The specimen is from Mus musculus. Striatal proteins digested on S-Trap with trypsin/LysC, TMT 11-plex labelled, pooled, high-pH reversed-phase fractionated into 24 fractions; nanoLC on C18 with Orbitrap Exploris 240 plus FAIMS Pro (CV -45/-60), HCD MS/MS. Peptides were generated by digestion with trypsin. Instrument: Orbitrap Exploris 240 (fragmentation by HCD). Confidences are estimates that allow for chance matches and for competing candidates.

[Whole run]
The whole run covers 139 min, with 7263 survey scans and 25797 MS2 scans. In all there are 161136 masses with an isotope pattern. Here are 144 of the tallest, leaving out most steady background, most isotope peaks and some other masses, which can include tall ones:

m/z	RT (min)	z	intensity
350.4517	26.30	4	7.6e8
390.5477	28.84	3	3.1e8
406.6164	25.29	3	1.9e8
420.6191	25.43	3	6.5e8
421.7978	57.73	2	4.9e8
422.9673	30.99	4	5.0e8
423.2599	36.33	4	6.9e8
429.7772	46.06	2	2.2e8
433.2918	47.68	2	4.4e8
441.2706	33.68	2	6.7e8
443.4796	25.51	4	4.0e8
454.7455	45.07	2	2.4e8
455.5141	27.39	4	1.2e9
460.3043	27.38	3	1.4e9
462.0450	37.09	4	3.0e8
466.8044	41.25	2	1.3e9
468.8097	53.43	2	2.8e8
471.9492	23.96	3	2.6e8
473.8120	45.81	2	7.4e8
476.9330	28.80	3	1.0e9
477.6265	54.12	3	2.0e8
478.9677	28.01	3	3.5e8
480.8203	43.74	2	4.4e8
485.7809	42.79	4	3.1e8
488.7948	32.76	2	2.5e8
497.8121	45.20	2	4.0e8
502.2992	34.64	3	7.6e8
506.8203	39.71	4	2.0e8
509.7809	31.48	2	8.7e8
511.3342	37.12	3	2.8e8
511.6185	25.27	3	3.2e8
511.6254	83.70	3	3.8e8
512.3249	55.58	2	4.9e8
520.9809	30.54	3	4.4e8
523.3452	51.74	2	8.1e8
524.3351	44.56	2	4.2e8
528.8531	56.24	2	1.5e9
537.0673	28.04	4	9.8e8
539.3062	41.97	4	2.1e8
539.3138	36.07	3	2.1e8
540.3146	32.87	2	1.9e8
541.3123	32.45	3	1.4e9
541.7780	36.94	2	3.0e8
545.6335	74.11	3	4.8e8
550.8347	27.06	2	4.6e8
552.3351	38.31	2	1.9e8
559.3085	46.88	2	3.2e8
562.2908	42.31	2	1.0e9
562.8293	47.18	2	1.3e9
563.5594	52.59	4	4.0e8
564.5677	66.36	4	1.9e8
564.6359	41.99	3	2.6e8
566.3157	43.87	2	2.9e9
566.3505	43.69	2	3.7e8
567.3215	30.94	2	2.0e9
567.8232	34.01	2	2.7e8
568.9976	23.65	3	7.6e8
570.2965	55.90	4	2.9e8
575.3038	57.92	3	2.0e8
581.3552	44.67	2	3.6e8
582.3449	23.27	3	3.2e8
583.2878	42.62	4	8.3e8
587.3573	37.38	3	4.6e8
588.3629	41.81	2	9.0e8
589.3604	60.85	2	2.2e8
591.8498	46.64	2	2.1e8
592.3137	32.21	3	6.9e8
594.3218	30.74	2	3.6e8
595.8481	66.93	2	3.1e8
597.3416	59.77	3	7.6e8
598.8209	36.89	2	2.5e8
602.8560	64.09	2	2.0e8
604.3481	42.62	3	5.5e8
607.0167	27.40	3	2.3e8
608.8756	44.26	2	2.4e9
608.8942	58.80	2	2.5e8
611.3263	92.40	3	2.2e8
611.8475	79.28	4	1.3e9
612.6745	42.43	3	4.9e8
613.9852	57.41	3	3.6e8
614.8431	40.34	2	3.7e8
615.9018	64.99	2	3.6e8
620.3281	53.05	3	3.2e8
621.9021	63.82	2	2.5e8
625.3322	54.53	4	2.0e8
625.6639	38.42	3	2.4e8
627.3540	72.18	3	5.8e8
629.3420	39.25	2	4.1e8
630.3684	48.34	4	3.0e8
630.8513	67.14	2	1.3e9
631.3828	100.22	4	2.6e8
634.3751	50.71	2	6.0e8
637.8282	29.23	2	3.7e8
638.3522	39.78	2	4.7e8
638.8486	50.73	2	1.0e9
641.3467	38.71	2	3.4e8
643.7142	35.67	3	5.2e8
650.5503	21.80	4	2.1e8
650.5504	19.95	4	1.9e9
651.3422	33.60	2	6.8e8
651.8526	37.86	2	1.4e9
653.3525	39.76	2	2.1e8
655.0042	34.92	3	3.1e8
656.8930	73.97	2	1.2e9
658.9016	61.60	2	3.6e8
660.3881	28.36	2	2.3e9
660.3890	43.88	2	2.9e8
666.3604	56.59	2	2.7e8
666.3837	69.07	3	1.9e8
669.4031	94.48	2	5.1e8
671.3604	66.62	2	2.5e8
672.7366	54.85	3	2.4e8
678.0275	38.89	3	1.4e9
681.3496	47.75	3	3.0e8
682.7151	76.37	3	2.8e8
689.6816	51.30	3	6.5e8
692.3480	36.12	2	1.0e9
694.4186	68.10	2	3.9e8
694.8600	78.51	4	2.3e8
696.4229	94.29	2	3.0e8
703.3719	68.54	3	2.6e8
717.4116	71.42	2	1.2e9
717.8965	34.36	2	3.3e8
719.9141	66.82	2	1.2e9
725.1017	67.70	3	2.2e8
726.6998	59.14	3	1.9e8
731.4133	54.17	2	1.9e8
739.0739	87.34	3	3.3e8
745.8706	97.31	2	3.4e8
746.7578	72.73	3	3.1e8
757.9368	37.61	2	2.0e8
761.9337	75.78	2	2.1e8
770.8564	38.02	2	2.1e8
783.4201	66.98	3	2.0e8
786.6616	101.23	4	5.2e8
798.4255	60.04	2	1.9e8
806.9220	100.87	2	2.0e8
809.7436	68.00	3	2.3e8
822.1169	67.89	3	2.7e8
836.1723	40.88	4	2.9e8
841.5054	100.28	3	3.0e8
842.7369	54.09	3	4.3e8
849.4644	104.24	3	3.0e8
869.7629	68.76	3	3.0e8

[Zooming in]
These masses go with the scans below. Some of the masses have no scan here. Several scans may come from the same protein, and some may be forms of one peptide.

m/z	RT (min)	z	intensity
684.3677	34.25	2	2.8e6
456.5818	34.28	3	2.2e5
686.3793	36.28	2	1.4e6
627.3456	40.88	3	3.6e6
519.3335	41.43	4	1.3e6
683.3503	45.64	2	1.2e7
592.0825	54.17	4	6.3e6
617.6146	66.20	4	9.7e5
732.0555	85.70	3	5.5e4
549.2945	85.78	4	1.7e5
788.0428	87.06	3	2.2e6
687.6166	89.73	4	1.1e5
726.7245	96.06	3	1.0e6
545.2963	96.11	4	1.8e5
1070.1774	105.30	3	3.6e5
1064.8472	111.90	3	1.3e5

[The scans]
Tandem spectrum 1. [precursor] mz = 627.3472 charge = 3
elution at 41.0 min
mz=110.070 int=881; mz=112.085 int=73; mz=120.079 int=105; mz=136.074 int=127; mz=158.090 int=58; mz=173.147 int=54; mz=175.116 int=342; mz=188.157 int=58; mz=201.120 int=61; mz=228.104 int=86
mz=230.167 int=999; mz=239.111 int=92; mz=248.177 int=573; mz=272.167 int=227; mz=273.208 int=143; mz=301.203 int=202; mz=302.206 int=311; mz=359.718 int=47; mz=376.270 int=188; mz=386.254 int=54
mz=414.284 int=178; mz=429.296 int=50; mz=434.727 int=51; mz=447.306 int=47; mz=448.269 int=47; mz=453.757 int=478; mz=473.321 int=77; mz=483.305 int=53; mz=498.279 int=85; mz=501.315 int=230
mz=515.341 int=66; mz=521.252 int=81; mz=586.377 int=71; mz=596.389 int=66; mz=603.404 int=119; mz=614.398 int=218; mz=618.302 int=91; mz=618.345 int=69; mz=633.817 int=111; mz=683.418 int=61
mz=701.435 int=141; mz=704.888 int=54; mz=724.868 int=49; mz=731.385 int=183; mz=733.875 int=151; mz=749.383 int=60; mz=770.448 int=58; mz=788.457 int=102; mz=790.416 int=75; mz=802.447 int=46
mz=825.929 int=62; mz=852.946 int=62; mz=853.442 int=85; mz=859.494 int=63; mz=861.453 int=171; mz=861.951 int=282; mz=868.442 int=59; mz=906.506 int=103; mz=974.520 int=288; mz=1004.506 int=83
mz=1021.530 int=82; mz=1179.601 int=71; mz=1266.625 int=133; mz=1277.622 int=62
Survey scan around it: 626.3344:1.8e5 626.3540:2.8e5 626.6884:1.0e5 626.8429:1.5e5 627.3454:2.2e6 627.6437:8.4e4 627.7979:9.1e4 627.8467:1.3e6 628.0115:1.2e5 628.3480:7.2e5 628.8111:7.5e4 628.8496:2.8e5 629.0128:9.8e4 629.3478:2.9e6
Peptide: [+229.1629]-ALSLSSADSTDAK[+229.1629]R (99%)
From: Proline-rich coiled-coil 2B (Prrc2b, F8WHT3)
Matched peaks: y1 = 175.116 | y3 = 603.404 | y3++ = 302.206 | y4++ = 359.718 | y6 = 906.506 | y6++ = 453.757 | y7 = 1021.530 | y9 = 1179.601 | y10 = 1266.625 | y10++ = 633.817 | y12++ = 733.875 | y13++ = 790.416 | b1 = 301.203 | b2 = 414.284 | b3 = 501.315 | b4 = 614.398 | b5 = 701.435 | b6 = 788.457 | b7 = 859.494 | b8 = 974.520 | b11 = 1277.622 | y1-NH3 = 158.090 | y2-NH3 = 515.341 | y3-NH3 = 586.377 | y5-NH3 = 802.447 | y7-NH3 = 1004.506 | y12-H2O++ = 724.868 | b3-H2O = 483.305 | b4-H2O = 596.389 | b5-H2O = 683.418 | b6-H2O = 770.448 | a1 = 273.208 | a3 = 473.321 | int(LS) = 201.120 | int(AK[+229.1629]) = 429.296 | R-NH3 immonium = 112.085 | cleaved tag = 230.167

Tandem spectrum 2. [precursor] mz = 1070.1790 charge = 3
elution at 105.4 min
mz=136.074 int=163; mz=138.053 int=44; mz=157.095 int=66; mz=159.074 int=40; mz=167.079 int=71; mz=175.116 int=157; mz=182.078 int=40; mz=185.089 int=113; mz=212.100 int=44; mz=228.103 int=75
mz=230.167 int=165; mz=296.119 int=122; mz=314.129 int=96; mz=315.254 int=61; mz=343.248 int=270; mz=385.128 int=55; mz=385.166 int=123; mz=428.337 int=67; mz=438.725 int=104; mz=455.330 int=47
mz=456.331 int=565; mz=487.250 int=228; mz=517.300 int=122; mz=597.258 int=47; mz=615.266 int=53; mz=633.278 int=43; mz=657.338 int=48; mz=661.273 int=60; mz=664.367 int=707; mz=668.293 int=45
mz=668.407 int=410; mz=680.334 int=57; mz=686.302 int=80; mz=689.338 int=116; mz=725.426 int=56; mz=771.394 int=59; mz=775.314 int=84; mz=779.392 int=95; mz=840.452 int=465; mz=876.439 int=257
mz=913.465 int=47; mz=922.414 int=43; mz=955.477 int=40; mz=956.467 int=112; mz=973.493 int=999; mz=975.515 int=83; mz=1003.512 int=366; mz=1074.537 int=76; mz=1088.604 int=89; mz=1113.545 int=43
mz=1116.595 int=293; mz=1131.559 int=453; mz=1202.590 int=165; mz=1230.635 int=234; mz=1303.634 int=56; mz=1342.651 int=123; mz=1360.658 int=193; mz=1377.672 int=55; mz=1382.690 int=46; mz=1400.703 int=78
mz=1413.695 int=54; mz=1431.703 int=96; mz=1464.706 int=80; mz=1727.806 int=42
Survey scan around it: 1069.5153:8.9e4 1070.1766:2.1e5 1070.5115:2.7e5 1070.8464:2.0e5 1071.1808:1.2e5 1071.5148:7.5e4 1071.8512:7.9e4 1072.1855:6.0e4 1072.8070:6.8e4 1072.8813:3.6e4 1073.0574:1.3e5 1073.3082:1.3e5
Peptide: [+229.1629]-LLPN[+0.9840]GDYLNM[+15.9949]SPSEAGTAGTPPDFSAALR (98%)
From: Insulin receptor substrate 2 (Irs2, P81122)
Matched peaks: y1 = 175.116 | y5 = 517.300 | y6 = 664.367 | y7 = 779.392 | y8 = 876.439 | y8++ = 438.725 | y9 = 973.493 | y9++ = 487.250 | y10 = 1074.537 | y11 = 1131.559 | y12 = 1202.590 | y13 = 1303.634 | y14 = 1360.658 | y15 = 1431.703 | b1 = 343.248 | b2 = 456.331 | b4 = 668.407 | b5 = 725.426 | b6 = 840.452 | b7 = 1003.512 | b8 = 1116.595 | b9 = 1230.635 | b10 = 1377.672 | b11 = 1464.706 | y9-H2O = 955.477 | y9-NH3 = 956.467 | y11-H2O = 1113.545 | y14-H2O = 1342.651 | y15-H2O = 1413.695 | y18-NH3 = 1727.806 | b11-CH4SO = 1400.703 | a1 = 315.254 | a2 = 428.337 | a7 = 975.515 | a8 = 1088.604 | int(SP-CO) = 157.095 | int(GT) = 159.074 | int(SP-H2O) = 167.079 | int(SP) = 185.089 | int(PSE-H2O) = 296.119 | int(PSE) = 314.129 | int(PN[+0.9840]GD) = 385.128 | int(PSEA) = 385.166 | int(PPDFSA) = 615.266 | int(PN[+0.9840]GDYL) = 661.273 | Y immonium = 136.074 | cleaved tag = 230.167

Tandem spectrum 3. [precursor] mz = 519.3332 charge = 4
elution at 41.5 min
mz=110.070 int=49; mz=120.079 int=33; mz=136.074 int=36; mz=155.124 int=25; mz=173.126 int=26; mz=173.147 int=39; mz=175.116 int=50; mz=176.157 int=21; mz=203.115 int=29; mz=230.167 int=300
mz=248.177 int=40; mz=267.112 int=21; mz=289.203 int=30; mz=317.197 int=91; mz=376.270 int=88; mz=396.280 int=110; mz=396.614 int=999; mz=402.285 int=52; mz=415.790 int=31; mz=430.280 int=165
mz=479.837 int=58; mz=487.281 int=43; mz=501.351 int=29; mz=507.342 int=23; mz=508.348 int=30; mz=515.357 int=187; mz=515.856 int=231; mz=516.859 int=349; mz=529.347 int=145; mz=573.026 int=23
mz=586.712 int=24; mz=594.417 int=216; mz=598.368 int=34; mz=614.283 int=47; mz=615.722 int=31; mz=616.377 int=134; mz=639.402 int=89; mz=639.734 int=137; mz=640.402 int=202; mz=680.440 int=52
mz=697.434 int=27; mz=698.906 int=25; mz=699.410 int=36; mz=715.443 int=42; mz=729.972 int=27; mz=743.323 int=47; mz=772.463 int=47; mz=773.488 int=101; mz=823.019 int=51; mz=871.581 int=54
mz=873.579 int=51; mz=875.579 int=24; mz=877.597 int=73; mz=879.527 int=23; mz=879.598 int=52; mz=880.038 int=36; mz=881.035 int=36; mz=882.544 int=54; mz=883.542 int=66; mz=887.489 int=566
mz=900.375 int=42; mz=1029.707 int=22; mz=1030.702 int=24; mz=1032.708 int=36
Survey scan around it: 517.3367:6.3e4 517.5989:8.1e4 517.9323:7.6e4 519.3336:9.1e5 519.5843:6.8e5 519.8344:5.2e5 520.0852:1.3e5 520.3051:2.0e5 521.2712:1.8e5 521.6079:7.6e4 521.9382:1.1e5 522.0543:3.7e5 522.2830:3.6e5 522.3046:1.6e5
Peptide: [+229.1629]-SIVSVGDPK[+229.1629]K[+229.1629]K[+229.1629] (99%)
From: Serine/threonine-protein kinase PAK 1 (Pak1, O88643) (or a close relative)
Matched peaks: y1 = 376.270 | y4++ = 594.417 | y4+++ = 396.614 | y6++ = 680.440 | y7++ = 729.972 | y8++ = 773.488 | y9++ = 823.019 | y10+++ = 586.712 | b1 = 317.197 | b2 = 430.280 | b3 = 529.347 | b4 = 616.377 | b5 = 715.443 | b6 = 772.463 | b7 = 887.489 | b4-H2O = 598.368 | b5-H2O = 697.434 | a1 = 289.203 | a2 = 402.285 | a3 = 501.351 | cleaved tag = 230.167

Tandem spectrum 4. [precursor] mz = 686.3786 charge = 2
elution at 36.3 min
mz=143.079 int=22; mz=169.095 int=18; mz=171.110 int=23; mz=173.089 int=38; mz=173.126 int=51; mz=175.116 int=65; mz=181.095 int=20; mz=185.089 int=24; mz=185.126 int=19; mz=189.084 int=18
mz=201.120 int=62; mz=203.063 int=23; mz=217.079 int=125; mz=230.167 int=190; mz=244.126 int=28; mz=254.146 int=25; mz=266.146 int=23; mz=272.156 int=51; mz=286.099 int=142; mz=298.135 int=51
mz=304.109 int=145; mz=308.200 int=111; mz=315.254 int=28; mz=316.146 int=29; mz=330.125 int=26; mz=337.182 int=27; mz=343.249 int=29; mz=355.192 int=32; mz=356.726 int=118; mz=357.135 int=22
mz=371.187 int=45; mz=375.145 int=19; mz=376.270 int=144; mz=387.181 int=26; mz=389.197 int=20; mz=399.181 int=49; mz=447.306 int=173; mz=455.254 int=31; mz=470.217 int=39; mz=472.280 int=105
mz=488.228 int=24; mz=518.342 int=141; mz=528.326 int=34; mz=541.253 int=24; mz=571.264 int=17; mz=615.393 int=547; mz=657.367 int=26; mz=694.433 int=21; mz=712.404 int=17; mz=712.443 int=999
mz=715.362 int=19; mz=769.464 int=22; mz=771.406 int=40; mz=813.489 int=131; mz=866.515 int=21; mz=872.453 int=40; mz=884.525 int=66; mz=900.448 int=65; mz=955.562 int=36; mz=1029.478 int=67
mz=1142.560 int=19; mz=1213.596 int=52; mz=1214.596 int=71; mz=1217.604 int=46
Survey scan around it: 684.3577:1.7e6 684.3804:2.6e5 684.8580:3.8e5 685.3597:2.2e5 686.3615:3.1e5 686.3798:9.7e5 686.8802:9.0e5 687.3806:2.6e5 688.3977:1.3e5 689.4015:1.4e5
Peptide: TDSLAATPPAAK[+229.1629] (99%)
From: Insulin receptor substrate 2 (Irs2, P81122)
Matched peaks: y1 = 376.270 | y2 = 447.306 | y3 = 518.342 | y4 = 615.393 | y5 = 712.443 | y6 = 813.489 | y7 = 884.525 | y8 = 955.562 | b2 = 217.079 | b3 = 304.109 | b5 = 488.228 | y7-H2O = 866.515 | b3-H2O = 286.099 | b4-H2O = 399.181 | b5-H2O = 470.217 | b6-H2O = 541.253 | a2 = 189.084 | int(AA) = 143.079 | int(PA) = 169.095 | int(AT) = 173.089 | int(SL-CO) = 173.126 | int(LA) = 185.126 | int(SL) = 201.120 | int(DS) = 203.063 | int(AAT) = 244.126 | int(SLA-H2O) = 254.146 | int(PPA) = 266.146 | int(SLA) = 272.156 | int(DSL-H2O) = 298.135 | int(DSL) = 316.146 | int(PPAA) = 337.182 | int(DSLA) = 387.181 | cleaved tag = 230.167

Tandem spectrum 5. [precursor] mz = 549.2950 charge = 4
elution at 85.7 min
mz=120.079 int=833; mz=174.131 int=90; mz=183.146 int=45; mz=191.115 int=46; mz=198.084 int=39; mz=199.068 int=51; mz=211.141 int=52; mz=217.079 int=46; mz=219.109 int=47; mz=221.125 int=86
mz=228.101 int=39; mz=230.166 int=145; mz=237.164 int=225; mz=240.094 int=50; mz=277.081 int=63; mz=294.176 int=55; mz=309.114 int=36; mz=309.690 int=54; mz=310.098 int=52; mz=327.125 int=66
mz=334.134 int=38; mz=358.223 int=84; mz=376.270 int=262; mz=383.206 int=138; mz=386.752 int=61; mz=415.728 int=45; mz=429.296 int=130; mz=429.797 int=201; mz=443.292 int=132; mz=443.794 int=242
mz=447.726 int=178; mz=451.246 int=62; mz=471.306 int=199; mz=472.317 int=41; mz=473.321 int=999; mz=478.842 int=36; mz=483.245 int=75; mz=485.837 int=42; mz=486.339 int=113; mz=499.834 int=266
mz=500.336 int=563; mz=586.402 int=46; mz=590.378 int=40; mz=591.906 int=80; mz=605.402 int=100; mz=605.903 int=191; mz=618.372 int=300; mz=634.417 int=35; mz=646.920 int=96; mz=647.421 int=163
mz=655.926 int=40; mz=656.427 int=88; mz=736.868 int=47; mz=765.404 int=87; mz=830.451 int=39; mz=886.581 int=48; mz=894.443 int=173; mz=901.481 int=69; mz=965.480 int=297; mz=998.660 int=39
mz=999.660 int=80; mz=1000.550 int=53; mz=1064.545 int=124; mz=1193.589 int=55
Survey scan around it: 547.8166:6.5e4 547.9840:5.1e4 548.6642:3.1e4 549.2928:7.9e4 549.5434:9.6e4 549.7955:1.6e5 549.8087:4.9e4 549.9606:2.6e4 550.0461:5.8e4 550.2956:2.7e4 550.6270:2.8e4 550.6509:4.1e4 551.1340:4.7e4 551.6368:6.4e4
Peptide: [+229.1629]-QLFM[+15.9949]EAVEQSEALPK[+229.1629] (99%)
From: Transport and Golgi organization 2 homolog (Tango2, P54797)
Matched peaks: y1 = 376.270 | y2 = 473.321 | y2++ = 237.164 | y3 = 586.402 | b1 = 358.223 | b2 = 471.306 | b3 = 618.372 | b4 = 765.404 | b5 = 894.443 | b6 = 965.480 | b7 = 1064.545 | b8 = 1193.589 | b5-CH4SO = 830.451 | b6-CH4SO = 901.481 | b7-CH4SO = 1000.550 | a3 = 590.378 | int(LP-CO) = 183.146 | int(SE-H2O) = 199.068 | int(LP) = 211.141 | int(SE) = 217.079 | int(M[+15.9949]E) = 277.081 | F immonium = 120.079 | cleaved tag = 230.166

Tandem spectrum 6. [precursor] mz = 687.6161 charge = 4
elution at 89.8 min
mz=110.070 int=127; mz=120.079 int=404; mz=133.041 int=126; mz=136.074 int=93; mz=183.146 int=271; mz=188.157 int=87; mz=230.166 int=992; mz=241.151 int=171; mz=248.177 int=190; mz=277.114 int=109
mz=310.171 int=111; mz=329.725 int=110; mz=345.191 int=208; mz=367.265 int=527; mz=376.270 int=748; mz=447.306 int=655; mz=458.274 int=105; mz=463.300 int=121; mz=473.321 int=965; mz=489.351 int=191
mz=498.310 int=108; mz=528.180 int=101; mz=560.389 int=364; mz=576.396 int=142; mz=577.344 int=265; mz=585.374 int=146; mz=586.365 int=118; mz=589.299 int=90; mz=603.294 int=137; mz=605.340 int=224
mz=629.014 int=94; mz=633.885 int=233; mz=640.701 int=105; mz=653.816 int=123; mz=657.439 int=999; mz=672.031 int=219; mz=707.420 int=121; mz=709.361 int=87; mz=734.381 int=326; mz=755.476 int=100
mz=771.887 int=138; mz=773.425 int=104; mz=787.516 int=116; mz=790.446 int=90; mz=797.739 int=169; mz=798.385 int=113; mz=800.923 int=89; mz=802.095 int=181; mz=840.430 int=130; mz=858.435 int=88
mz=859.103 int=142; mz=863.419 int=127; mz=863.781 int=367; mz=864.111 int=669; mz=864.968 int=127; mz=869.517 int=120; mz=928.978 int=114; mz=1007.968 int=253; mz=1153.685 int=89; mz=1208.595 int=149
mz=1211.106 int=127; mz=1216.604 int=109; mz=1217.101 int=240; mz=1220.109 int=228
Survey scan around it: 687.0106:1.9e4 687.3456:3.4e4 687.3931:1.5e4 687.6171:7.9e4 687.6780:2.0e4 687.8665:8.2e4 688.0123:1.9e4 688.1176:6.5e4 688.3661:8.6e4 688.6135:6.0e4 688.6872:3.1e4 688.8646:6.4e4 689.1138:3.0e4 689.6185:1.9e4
Peptide: [+229.1629]-DLFEERGEEFLSAFDK[+229.1629]K[+229.1629] (99%)
From: Proline-rich coiled-coil 2B (Prrc2b, F8WHT3)
Matched peaks: y1 = 376.270 | y2++ = 367.265 | y4++ = 498.310 | y6 = 1153.685 | y6++ = 577.344 | y7++ = 633.885 | y8++ = 707.420 | y11++ = 864.968 | y12+++ = 629.014 | y13+++ = 672.031 | b1 = 345.191 | b2 = 458.274 | b3 = 605.340 | b4 = 734.381 | b5 = 863.419 | b8++ = 603.294 | b15++ = 1007.968 | F immonium = 120.079 | cleaved tag = 230.166

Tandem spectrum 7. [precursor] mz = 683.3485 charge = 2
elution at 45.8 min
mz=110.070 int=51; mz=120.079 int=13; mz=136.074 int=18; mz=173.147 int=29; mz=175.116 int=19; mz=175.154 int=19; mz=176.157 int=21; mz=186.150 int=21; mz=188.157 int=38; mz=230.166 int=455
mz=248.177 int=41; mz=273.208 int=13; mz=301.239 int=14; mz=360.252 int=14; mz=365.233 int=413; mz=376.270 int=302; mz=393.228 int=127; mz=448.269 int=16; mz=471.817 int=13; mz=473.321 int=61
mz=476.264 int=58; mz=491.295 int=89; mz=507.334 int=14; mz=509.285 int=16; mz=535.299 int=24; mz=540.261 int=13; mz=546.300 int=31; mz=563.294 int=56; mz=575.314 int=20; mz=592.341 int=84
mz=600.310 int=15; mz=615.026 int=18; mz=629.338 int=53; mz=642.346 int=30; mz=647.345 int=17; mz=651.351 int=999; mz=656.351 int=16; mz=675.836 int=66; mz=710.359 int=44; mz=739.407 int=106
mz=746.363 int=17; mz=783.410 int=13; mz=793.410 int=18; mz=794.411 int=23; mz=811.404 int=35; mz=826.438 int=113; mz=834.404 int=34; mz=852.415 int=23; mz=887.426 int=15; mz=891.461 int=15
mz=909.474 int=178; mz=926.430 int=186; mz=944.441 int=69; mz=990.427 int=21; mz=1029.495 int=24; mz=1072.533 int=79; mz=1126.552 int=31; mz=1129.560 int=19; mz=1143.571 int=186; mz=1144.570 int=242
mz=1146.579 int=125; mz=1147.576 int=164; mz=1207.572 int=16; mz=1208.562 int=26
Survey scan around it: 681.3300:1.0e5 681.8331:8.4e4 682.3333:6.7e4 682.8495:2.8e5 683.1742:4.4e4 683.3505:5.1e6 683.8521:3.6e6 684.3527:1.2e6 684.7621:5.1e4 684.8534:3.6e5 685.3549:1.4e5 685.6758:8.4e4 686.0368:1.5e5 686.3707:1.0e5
Peptide: [+229.1629]-YM[+15.9949]SFTDK[+229.1629] (99%)
From: Serine/threonine-protein kinase PAK 1 (Pak1, O88643)
Matched peaks: y1 = 376.270 | y2 = 491.295 | y3 = 592.341 | y4 = 739.407 | y5 = 826.438 | b1 = 393.228 | b2 = 540.261 | b6 = 990.427 | y3-NH3 = 575.314 | y6-CH4SO = 909.474 | b2-CH4SO = 476.264 | b3-CH4SO = 563.294 | b4-CH4SO = 710.359 | b5-CH4SO = 811.404 | b6-CH4SO = 926.430 | a1 = 365.233 | precursor-CH4SO++ = 651.351 | F immonium = 120.079 | Y immonium = 136.074 | cleaved tag = 230.166

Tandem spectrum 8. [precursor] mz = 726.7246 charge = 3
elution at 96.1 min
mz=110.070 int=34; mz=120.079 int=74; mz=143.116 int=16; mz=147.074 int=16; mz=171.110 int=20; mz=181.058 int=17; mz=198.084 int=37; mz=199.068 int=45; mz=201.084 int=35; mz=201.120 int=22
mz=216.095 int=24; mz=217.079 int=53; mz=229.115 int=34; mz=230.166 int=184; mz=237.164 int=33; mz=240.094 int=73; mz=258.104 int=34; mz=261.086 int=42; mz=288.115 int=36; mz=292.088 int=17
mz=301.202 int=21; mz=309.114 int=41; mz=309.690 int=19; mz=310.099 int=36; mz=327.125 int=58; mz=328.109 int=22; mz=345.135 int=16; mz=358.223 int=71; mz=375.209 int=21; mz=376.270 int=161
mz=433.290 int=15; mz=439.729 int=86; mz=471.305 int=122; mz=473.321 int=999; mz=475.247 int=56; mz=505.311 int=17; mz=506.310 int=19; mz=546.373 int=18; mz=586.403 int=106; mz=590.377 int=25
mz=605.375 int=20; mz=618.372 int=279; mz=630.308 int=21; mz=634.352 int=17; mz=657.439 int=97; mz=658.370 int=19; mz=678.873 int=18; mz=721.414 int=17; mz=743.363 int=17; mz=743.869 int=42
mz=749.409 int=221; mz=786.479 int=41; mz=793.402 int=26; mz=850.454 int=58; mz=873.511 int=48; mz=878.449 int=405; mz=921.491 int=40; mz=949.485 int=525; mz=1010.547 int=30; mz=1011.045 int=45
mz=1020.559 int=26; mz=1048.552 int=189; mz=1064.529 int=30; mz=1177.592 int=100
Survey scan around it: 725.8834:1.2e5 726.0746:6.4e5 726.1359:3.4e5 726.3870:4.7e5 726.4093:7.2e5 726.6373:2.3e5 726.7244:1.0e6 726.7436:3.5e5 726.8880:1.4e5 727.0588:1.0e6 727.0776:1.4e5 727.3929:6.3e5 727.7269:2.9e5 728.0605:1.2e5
Compared with scan 5, this peptide measures about 16.00 Da lighter. Recurring here: that scan's b1, b2, b3, y1, y2, y2++ and y3. Shifted by that mass: that scan's b4 to 749.409, b5 to 878.449, b6 to 949.485, b7 to 1048.552, b8 to 1177.592.
Peptide: [+229.1629]-QLFMEAVEQSEALPK[+229.1629] (99%)
From: Transport and Golgi organization 2 homolog (Tango2, P54797)
Matched peaks: y1 = 376.270 | y2 = 473.321 | y2++ = 237.164 | y3 = 586.403 | y4 = 657.439 | y5 = 786.479 | y6 = 873.511 | b1 = 358.223 | b2 = 471.305 | b3 = 618.372 | b4 = 749.409 | b5 = 878.449 | b6 = 949.485 | b7 = 1048.552 | b8 = 1177.592 | a3 = 590.377 | a4 = 721.414 | a5 = 850.454 | a6 = 921.491 | a7 = 1020.559 | int(AV-CO) = 143.116 | int(AV) = 171.110 | int(QS-H2O) = 198.084 | int(SE-H2O) = 199.068 | int(EA) = 201.084 | int(VE-CO) = 201.120 | int(QS) = 216.095 | int(SE) = 217.079 | int(VE) = 229.115 | int(EQ-H2O) = 240.094 | int(EQ) = 258.104 | int(ME) = 261.086 | int(SEA) = 288.115 | int(EQS-H2O) = 327.125 | int(EQS) = 345.135 | F immonium = 120.079 | cleaved tag = 230.166

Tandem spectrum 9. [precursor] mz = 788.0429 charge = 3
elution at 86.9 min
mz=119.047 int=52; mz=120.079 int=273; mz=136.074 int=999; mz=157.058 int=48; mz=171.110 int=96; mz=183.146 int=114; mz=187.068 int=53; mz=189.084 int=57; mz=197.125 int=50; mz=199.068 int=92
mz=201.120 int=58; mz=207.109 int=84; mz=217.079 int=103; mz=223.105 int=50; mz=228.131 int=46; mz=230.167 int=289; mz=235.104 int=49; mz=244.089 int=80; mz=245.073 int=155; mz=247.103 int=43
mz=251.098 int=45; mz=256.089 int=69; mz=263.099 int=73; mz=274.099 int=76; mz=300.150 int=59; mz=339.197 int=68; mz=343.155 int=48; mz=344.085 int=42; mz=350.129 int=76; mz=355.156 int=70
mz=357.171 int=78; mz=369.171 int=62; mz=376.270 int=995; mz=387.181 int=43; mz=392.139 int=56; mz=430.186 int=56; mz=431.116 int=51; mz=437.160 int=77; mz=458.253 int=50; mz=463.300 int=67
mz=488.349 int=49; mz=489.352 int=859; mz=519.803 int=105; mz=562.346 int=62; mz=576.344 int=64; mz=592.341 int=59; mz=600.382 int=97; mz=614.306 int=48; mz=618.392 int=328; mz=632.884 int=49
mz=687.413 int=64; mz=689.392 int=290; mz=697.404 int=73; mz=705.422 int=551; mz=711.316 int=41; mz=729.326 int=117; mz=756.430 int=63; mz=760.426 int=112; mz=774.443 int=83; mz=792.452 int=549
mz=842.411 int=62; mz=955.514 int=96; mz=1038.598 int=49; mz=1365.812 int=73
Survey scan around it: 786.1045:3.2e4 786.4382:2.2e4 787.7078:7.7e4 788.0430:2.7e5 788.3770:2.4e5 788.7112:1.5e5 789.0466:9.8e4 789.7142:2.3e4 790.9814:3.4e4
Peptide: LGESVQDLSSFDEYSSELK[+229.1629] (99%)
From: V-type proton ATPase subunit H (Atp6v1h, Q8BVE3)
Matched peaks: y1 = 376.270 | y2 = 489.352 | y3 = 618.392 | y4 = 705.422 | y5 = 792.452 | y6 = 955.514 | b2 = 171.110 | b3 = 300.150 | b4 = 387.181 | b6 = 614.306 | b7 = 729.326 | b8 = 842.411 | y3-H2O = 600.382 | y4-H2O = 687.413 | y5-H2O = 774.443 | b4-H2O = 369.171 | b7-H2O = 711.316 | int(GE) = 187.068 | int(ES-CO) = 189.084 | int(ES-H2O) = 199.068 | int(LS) = 201.120 | int(SF-CO) = 207.109 | int(ES) = 217.079 | int(YS-CO) = 223.105 | int(VQ) = 228.131 | int(SF) = 235.104 | int(QD) = 244.089 | int(DE) = 245.073 | int(YS) = 251.098 | int(GES-H2O) = 256.089 | int(FD) = 263.099 | int(GES) = 274.099 | int(VQD) = 343.155 | int(SFD) = 350.129 | int(QDL) = 357.171 | int(FDE) = 392.139 | int(SVQD) = 430.186 | int(SSFD) = 437.160 | F immonium = 120.079 | Y immonium = 136.074 | cleaved tag = 230.167

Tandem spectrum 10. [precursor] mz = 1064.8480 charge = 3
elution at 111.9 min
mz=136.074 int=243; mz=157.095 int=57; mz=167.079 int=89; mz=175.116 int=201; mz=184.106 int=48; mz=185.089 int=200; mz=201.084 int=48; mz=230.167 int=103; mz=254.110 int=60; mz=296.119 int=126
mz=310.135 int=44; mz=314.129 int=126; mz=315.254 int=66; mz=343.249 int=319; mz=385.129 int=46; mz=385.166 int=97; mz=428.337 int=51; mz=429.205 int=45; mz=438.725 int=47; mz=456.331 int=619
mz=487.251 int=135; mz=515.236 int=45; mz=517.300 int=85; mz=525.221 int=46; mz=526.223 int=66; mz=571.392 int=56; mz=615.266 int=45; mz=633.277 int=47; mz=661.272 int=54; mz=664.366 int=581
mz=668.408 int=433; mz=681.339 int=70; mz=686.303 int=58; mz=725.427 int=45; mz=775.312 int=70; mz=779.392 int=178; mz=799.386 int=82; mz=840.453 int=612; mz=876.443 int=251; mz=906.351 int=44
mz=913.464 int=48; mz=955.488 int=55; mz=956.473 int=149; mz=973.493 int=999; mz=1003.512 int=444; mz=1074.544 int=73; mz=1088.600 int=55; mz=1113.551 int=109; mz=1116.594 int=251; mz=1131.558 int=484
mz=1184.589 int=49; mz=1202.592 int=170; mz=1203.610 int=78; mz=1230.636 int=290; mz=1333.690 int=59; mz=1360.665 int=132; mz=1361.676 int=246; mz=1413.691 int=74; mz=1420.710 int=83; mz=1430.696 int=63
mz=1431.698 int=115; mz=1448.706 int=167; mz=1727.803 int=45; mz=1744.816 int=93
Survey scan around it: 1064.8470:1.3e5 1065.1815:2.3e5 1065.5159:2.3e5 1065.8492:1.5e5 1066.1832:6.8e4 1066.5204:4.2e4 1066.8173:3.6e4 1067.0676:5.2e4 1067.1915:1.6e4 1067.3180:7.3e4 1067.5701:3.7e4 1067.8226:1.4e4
Against scan 2, this peptide measures about 15.99 Da lighter. Recurring here: scan 2's y8++, y9, y9++, y10, y11, y12, y14 and y15. Shifted by that mass: scan 2's b10 to 1361.676, b11 to 1448.706.
Peptide: [+229.1629]-LLPN[+0.9840]GDYLNMSPSEAGTAGTPPDFSAALR (98%)
From: Insulin receptor substrate 2 (Irs2, P81122)
Matched peaks: y1 = 175.116 | y5 = 517.300 | y6 = 664.366 | y7 = 779.392 | y8 = 876.443 | y8++ = 438.725 | y9 = 973.493 | y9++ = 487.251 | y10 = 1074.544 | y11 = 1131.558 | y12 = 1202.592 | y14 = 1360.665 | y15 = 1431.698 | y18 = 1744.816 | b1 = 343.249 | b2 = 456.331 | b4 = 668.408 | b5 = 725.427 | b6 = 840.453 | b7 = 1003.512 | b8 = 1116.594 | b9 = 1230.636 | b10 = 1361.676 | b11 = 1448.706 | y9-H2O = 955.488 | y9-NH3 = 956.473 | y11-H2O = 1113.551 | y12-H2O = 1184.589 | y15-H2O = 1413.691 | y18-NH3 = 1727.803 | b11-H2O = 1430.696 | a1 = 315.254 | a2 = 428.337 | a8 = 1088.600 | a11 = 1420.710 | int(SP-CO) = 157.095 | int(SP-H2O) = 167.079 | int(SP) = 185.089 | int(EA) = 201.084 | int(PSE-H2O) = 296.119 | int(PPD) = 310.135 | int(PSE) = 314.129 | int(PN[+0.9840]GD) = 385.129 | int(PSEA) = 385.166 | int(PPDFSA) = 615.266 | int(PN[+0.9840]GDYL) = 661.272 | Y immonium = 136.074 | cleaved tag = 230.167

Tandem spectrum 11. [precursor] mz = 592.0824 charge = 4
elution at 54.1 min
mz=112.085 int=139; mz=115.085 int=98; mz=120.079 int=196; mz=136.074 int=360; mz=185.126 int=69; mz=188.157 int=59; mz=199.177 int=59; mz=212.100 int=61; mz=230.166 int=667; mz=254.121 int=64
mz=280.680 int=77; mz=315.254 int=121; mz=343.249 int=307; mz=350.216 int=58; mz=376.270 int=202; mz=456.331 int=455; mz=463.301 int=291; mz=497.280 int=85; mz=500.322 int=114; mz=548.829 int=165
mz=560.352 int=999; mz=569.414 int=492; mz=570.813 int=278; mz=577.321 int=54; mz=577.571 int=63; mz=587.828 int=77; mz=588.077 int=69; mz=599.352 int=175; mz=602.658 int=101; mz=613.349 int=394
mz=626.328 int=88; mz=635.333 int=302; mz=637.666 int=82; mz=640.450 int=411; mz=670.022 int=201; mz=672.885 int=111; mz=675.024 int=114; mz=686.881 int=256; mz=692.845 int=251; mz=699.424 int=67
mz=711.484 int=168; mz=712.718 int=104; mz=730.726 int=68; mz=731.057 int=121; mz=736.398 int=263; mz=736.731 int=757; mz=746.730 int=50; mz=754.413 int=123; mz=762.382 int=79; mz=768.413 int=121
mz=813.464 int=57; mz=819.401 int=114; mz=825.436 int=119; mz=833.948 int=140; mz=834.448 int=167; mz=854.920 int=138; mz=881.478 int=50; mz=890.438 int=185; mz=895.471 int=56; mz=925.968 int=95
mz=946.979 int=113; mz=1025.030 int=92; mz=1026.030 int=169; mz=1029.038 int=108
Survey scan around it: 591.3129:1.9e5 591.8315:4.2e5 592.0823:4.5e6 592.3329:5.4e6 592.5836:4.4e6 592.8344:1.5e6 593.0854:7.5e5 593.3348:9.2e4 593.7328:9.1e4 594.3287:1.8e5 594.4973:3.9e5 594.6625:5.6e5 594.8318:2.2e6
Peptide: [+229.1629]-LILAANRDEFYNRPSK[+229.1629] (99%)
From: Transport and Golgi organization 2 homolog (Tango2, P54797)
Matched peaks: y1 = 376.270 | y2 = 463.301 | y3 = 560.352 | y3++ = 280.680 | y6++ = 497.280 | y7++ = 570.813 | y8++ = 635.333 | y9++ = 692.845 | y15+++ = 675.024 | b1 = 343.249 | b2 = 456.331 | b3 = 569.414 | b4 = 640.450 | b5 = 711.484 | b8++ = 548.829 | b9++ = 613.349 | b10++ = 686.881 | b11++ = 768.413 | b12++ = 825.436 | b13+++ = 602.658 | y4-NH3 = 699.424 | y4-NH3++ = 350.216 | y5-NH3 = 813.464 | y8-H2O++ = 626.328 | y10-NH3++ = 762.382 | y11-NH3++ = 819.401 | y12-NH3++ = 854.920 | y13-NH3++ = 890.438 | y14-NH3++ = 946.979 | a1 = 315.254 | precursor-NH3++++ = 587.828 | int(LA) = 185.126 | R-NH3 immonium = 112.085 | F immonium = 120.079 | Y immonium = 136.074 | cleaved tag = 230.166 | precursor-NH3++++ iso1 = 588.077

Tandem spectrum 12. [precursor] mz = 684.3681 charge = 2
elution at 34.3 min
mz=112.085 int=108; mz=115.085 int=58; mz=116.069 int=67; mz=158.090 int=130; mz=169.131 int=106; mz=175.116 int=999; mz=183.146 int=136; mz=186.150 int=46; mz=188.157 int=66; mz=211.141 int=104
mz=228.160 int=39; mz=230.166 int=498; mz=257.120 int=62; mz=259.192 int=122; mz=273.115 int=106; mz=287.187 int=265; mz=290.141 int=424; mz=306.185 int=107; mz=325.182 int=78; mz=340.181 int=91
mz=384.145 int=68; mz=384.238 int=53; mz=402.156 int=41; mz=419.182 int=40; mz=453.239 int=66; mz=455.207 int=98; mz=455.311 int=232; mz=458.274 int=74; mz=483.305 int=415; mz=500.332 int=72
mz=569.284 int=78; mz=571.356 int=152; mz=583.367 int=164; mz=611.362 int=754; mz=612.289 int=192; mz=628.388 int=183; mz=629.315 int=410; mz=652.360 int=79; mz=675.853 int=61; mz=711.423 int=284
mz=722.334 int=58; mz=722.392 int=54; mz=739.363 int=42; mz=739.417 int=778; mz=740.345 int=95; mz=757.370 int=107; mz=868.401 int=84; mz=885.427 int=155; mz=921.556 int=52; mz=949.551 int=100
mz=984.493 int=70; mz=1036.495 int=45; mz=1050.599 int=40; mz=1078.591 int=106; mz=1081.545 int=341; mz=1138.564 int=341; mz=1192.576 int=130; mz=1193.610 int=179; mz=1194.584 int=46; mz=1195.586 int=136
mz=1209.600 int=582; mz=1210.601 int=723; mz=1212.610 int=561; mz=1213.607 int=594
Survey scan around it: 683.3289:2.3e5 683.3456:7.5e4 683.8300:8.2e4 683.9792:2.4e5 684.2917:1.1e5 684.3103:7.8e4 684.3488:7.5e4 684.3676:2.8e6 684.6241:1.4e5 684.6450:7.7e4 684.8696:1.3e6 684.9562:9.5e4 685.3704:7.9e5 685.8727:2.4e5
Peptide: [+229.1629]-GPVQQPLEDR (99%)
From: Eukaryotic translation initiation factor 4 gamma, 3 (Eif4g3, A0AAA9WW03)
Matched peaks: y1 = 175.116 | y2 = 290.141 | y3 = 419.182 | y5 = 629.315 | y6 = 757.370 | y7 = 885.427 | y8 = 984.493 | y9 = 1081.545 | b1 = 287.187 | b2 = 384.238 | b3 = 483.305 | b4 = 611.362 | b5 = 739.417 | b7 = 949.551 | b8 = 1078.591 | b9 = 1193.610 | y1-NH3 = 158.090 | y2-NH3 = 273.115 | y3-NH3 = 402.156 | y5-NH3 = 612.289 | y6-H2O = 739.363 | y6-NH3 = 740.345 | y7-NH3 = 868.401 | b5-NH3 = 722.392 | a1 = 259.192 | a3 = 455.311 | a4 = 583.367 | a5 = 711.423 | a7 = 921.556 | a8 = 1050.599 | precursor-NH3++ = 675.853 | int(PL-CO) = 183.146 | int(PL) = 211.141 | int(QQ) = 257.120 | int(PVQ) = 325.182 | int(PLE) = 340.181 | int(PVQQ) = 453.239 | int(PLED) = 455.207 | R-NH3 immonium = 112.085 | cleaved tag = 230.166

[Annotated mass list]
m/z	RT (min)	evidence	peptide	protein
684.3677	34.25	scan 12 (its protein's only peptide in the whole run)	[+229.1629]-GPVQQPLEDR	Eif4g3 (rests on one peptide)
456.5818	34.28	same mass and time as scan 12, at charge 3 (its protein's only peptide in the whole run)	[+229.1629]-GPVQQPLEDR	Eif4g3 (rests on one peptide)
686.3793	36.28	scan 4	TDSLAATPPAAK[+229.1629]	Irs2
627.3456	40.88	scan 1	[+229.1629]-ALSLSSADSTDAK[+229.1629]R	Prrc2b
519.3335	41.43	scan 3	[+229.1629]-SIVSVGDPK[+229.1629]K[+229.1629]K[+229.1629]	Pak1 (or a close relative)
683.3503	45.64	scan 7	[+229.1629]-YM[+15.9949]SFTDK[+229.1629]	Pak1
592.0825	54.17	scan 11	[+229.1629]-LILAANRDEFYNRPSK[+229.1629]	Tango2
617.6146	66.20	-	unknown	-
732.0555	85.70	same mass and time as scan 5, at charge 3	[+229.1629]-QLFM[+15.9949]EAVEQSEALPK[+229.1629]	Tango2
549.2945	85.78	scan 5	[+229.1629]-QLFM[+15.9949]EAVEQSEALPK[+229.1629]	Tango2
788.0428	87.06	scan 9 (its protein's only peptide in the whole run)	LGESVQDLSSFDEYSSELK[+229.1629]	Atp6v1h (rests on one peptide)
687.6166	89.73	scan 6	[+229.1629]-DLFEERGEEFLSAFDK[+229.1629]K[+229.1629]	Prrc2b
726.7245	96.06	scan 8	[+229.1629]-QLFMEAVEQSEALPK[+229.1629]	Tango2
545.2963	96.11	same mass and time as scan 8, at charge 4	[+229.1629]-QLFMEAVEQSEALPK[+229.1629]	Tango2
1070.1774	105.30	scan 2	[+229.1629]-LLPN[+0.9840]GDYLNM[+15.9949]SPSEAGTAGTPPDFSAALR	Irs2
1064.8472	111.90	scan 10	[+229.1629]-LLPN[+0.9840]GDYLNMSPSEAGTAGTPPDFSAALR	Irs2

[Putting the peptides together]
- Scans 1 and 6: 2 peptides of Proline-rich coiled-coil 2B (Prrc2b, F8WHT3). These scans cover residues 413-426 and 812-828 of its 2230 residues.
- Scans 2, 4 and 10: 2 peptides of Insulin receptor substrate 2 (Irs2, P81122). These scans cover residues 341-352 and 752-780 of its 1321 residues.
- Scans 3 and 7: 2 peptides of Serine/threonine-protein kinase PAK 1 (Pak1, O88643). These scans cover residues 142-148 and 259-269 of its 545 residues. 1 of the peptides could also come from a close relative.
- Scans 5, 8 and 11: 2 peptides of Transport and Golgi organization 2 homolog (Tango2, P54797). These scans cover residues 20-35 and 172-186 of its 276 residues.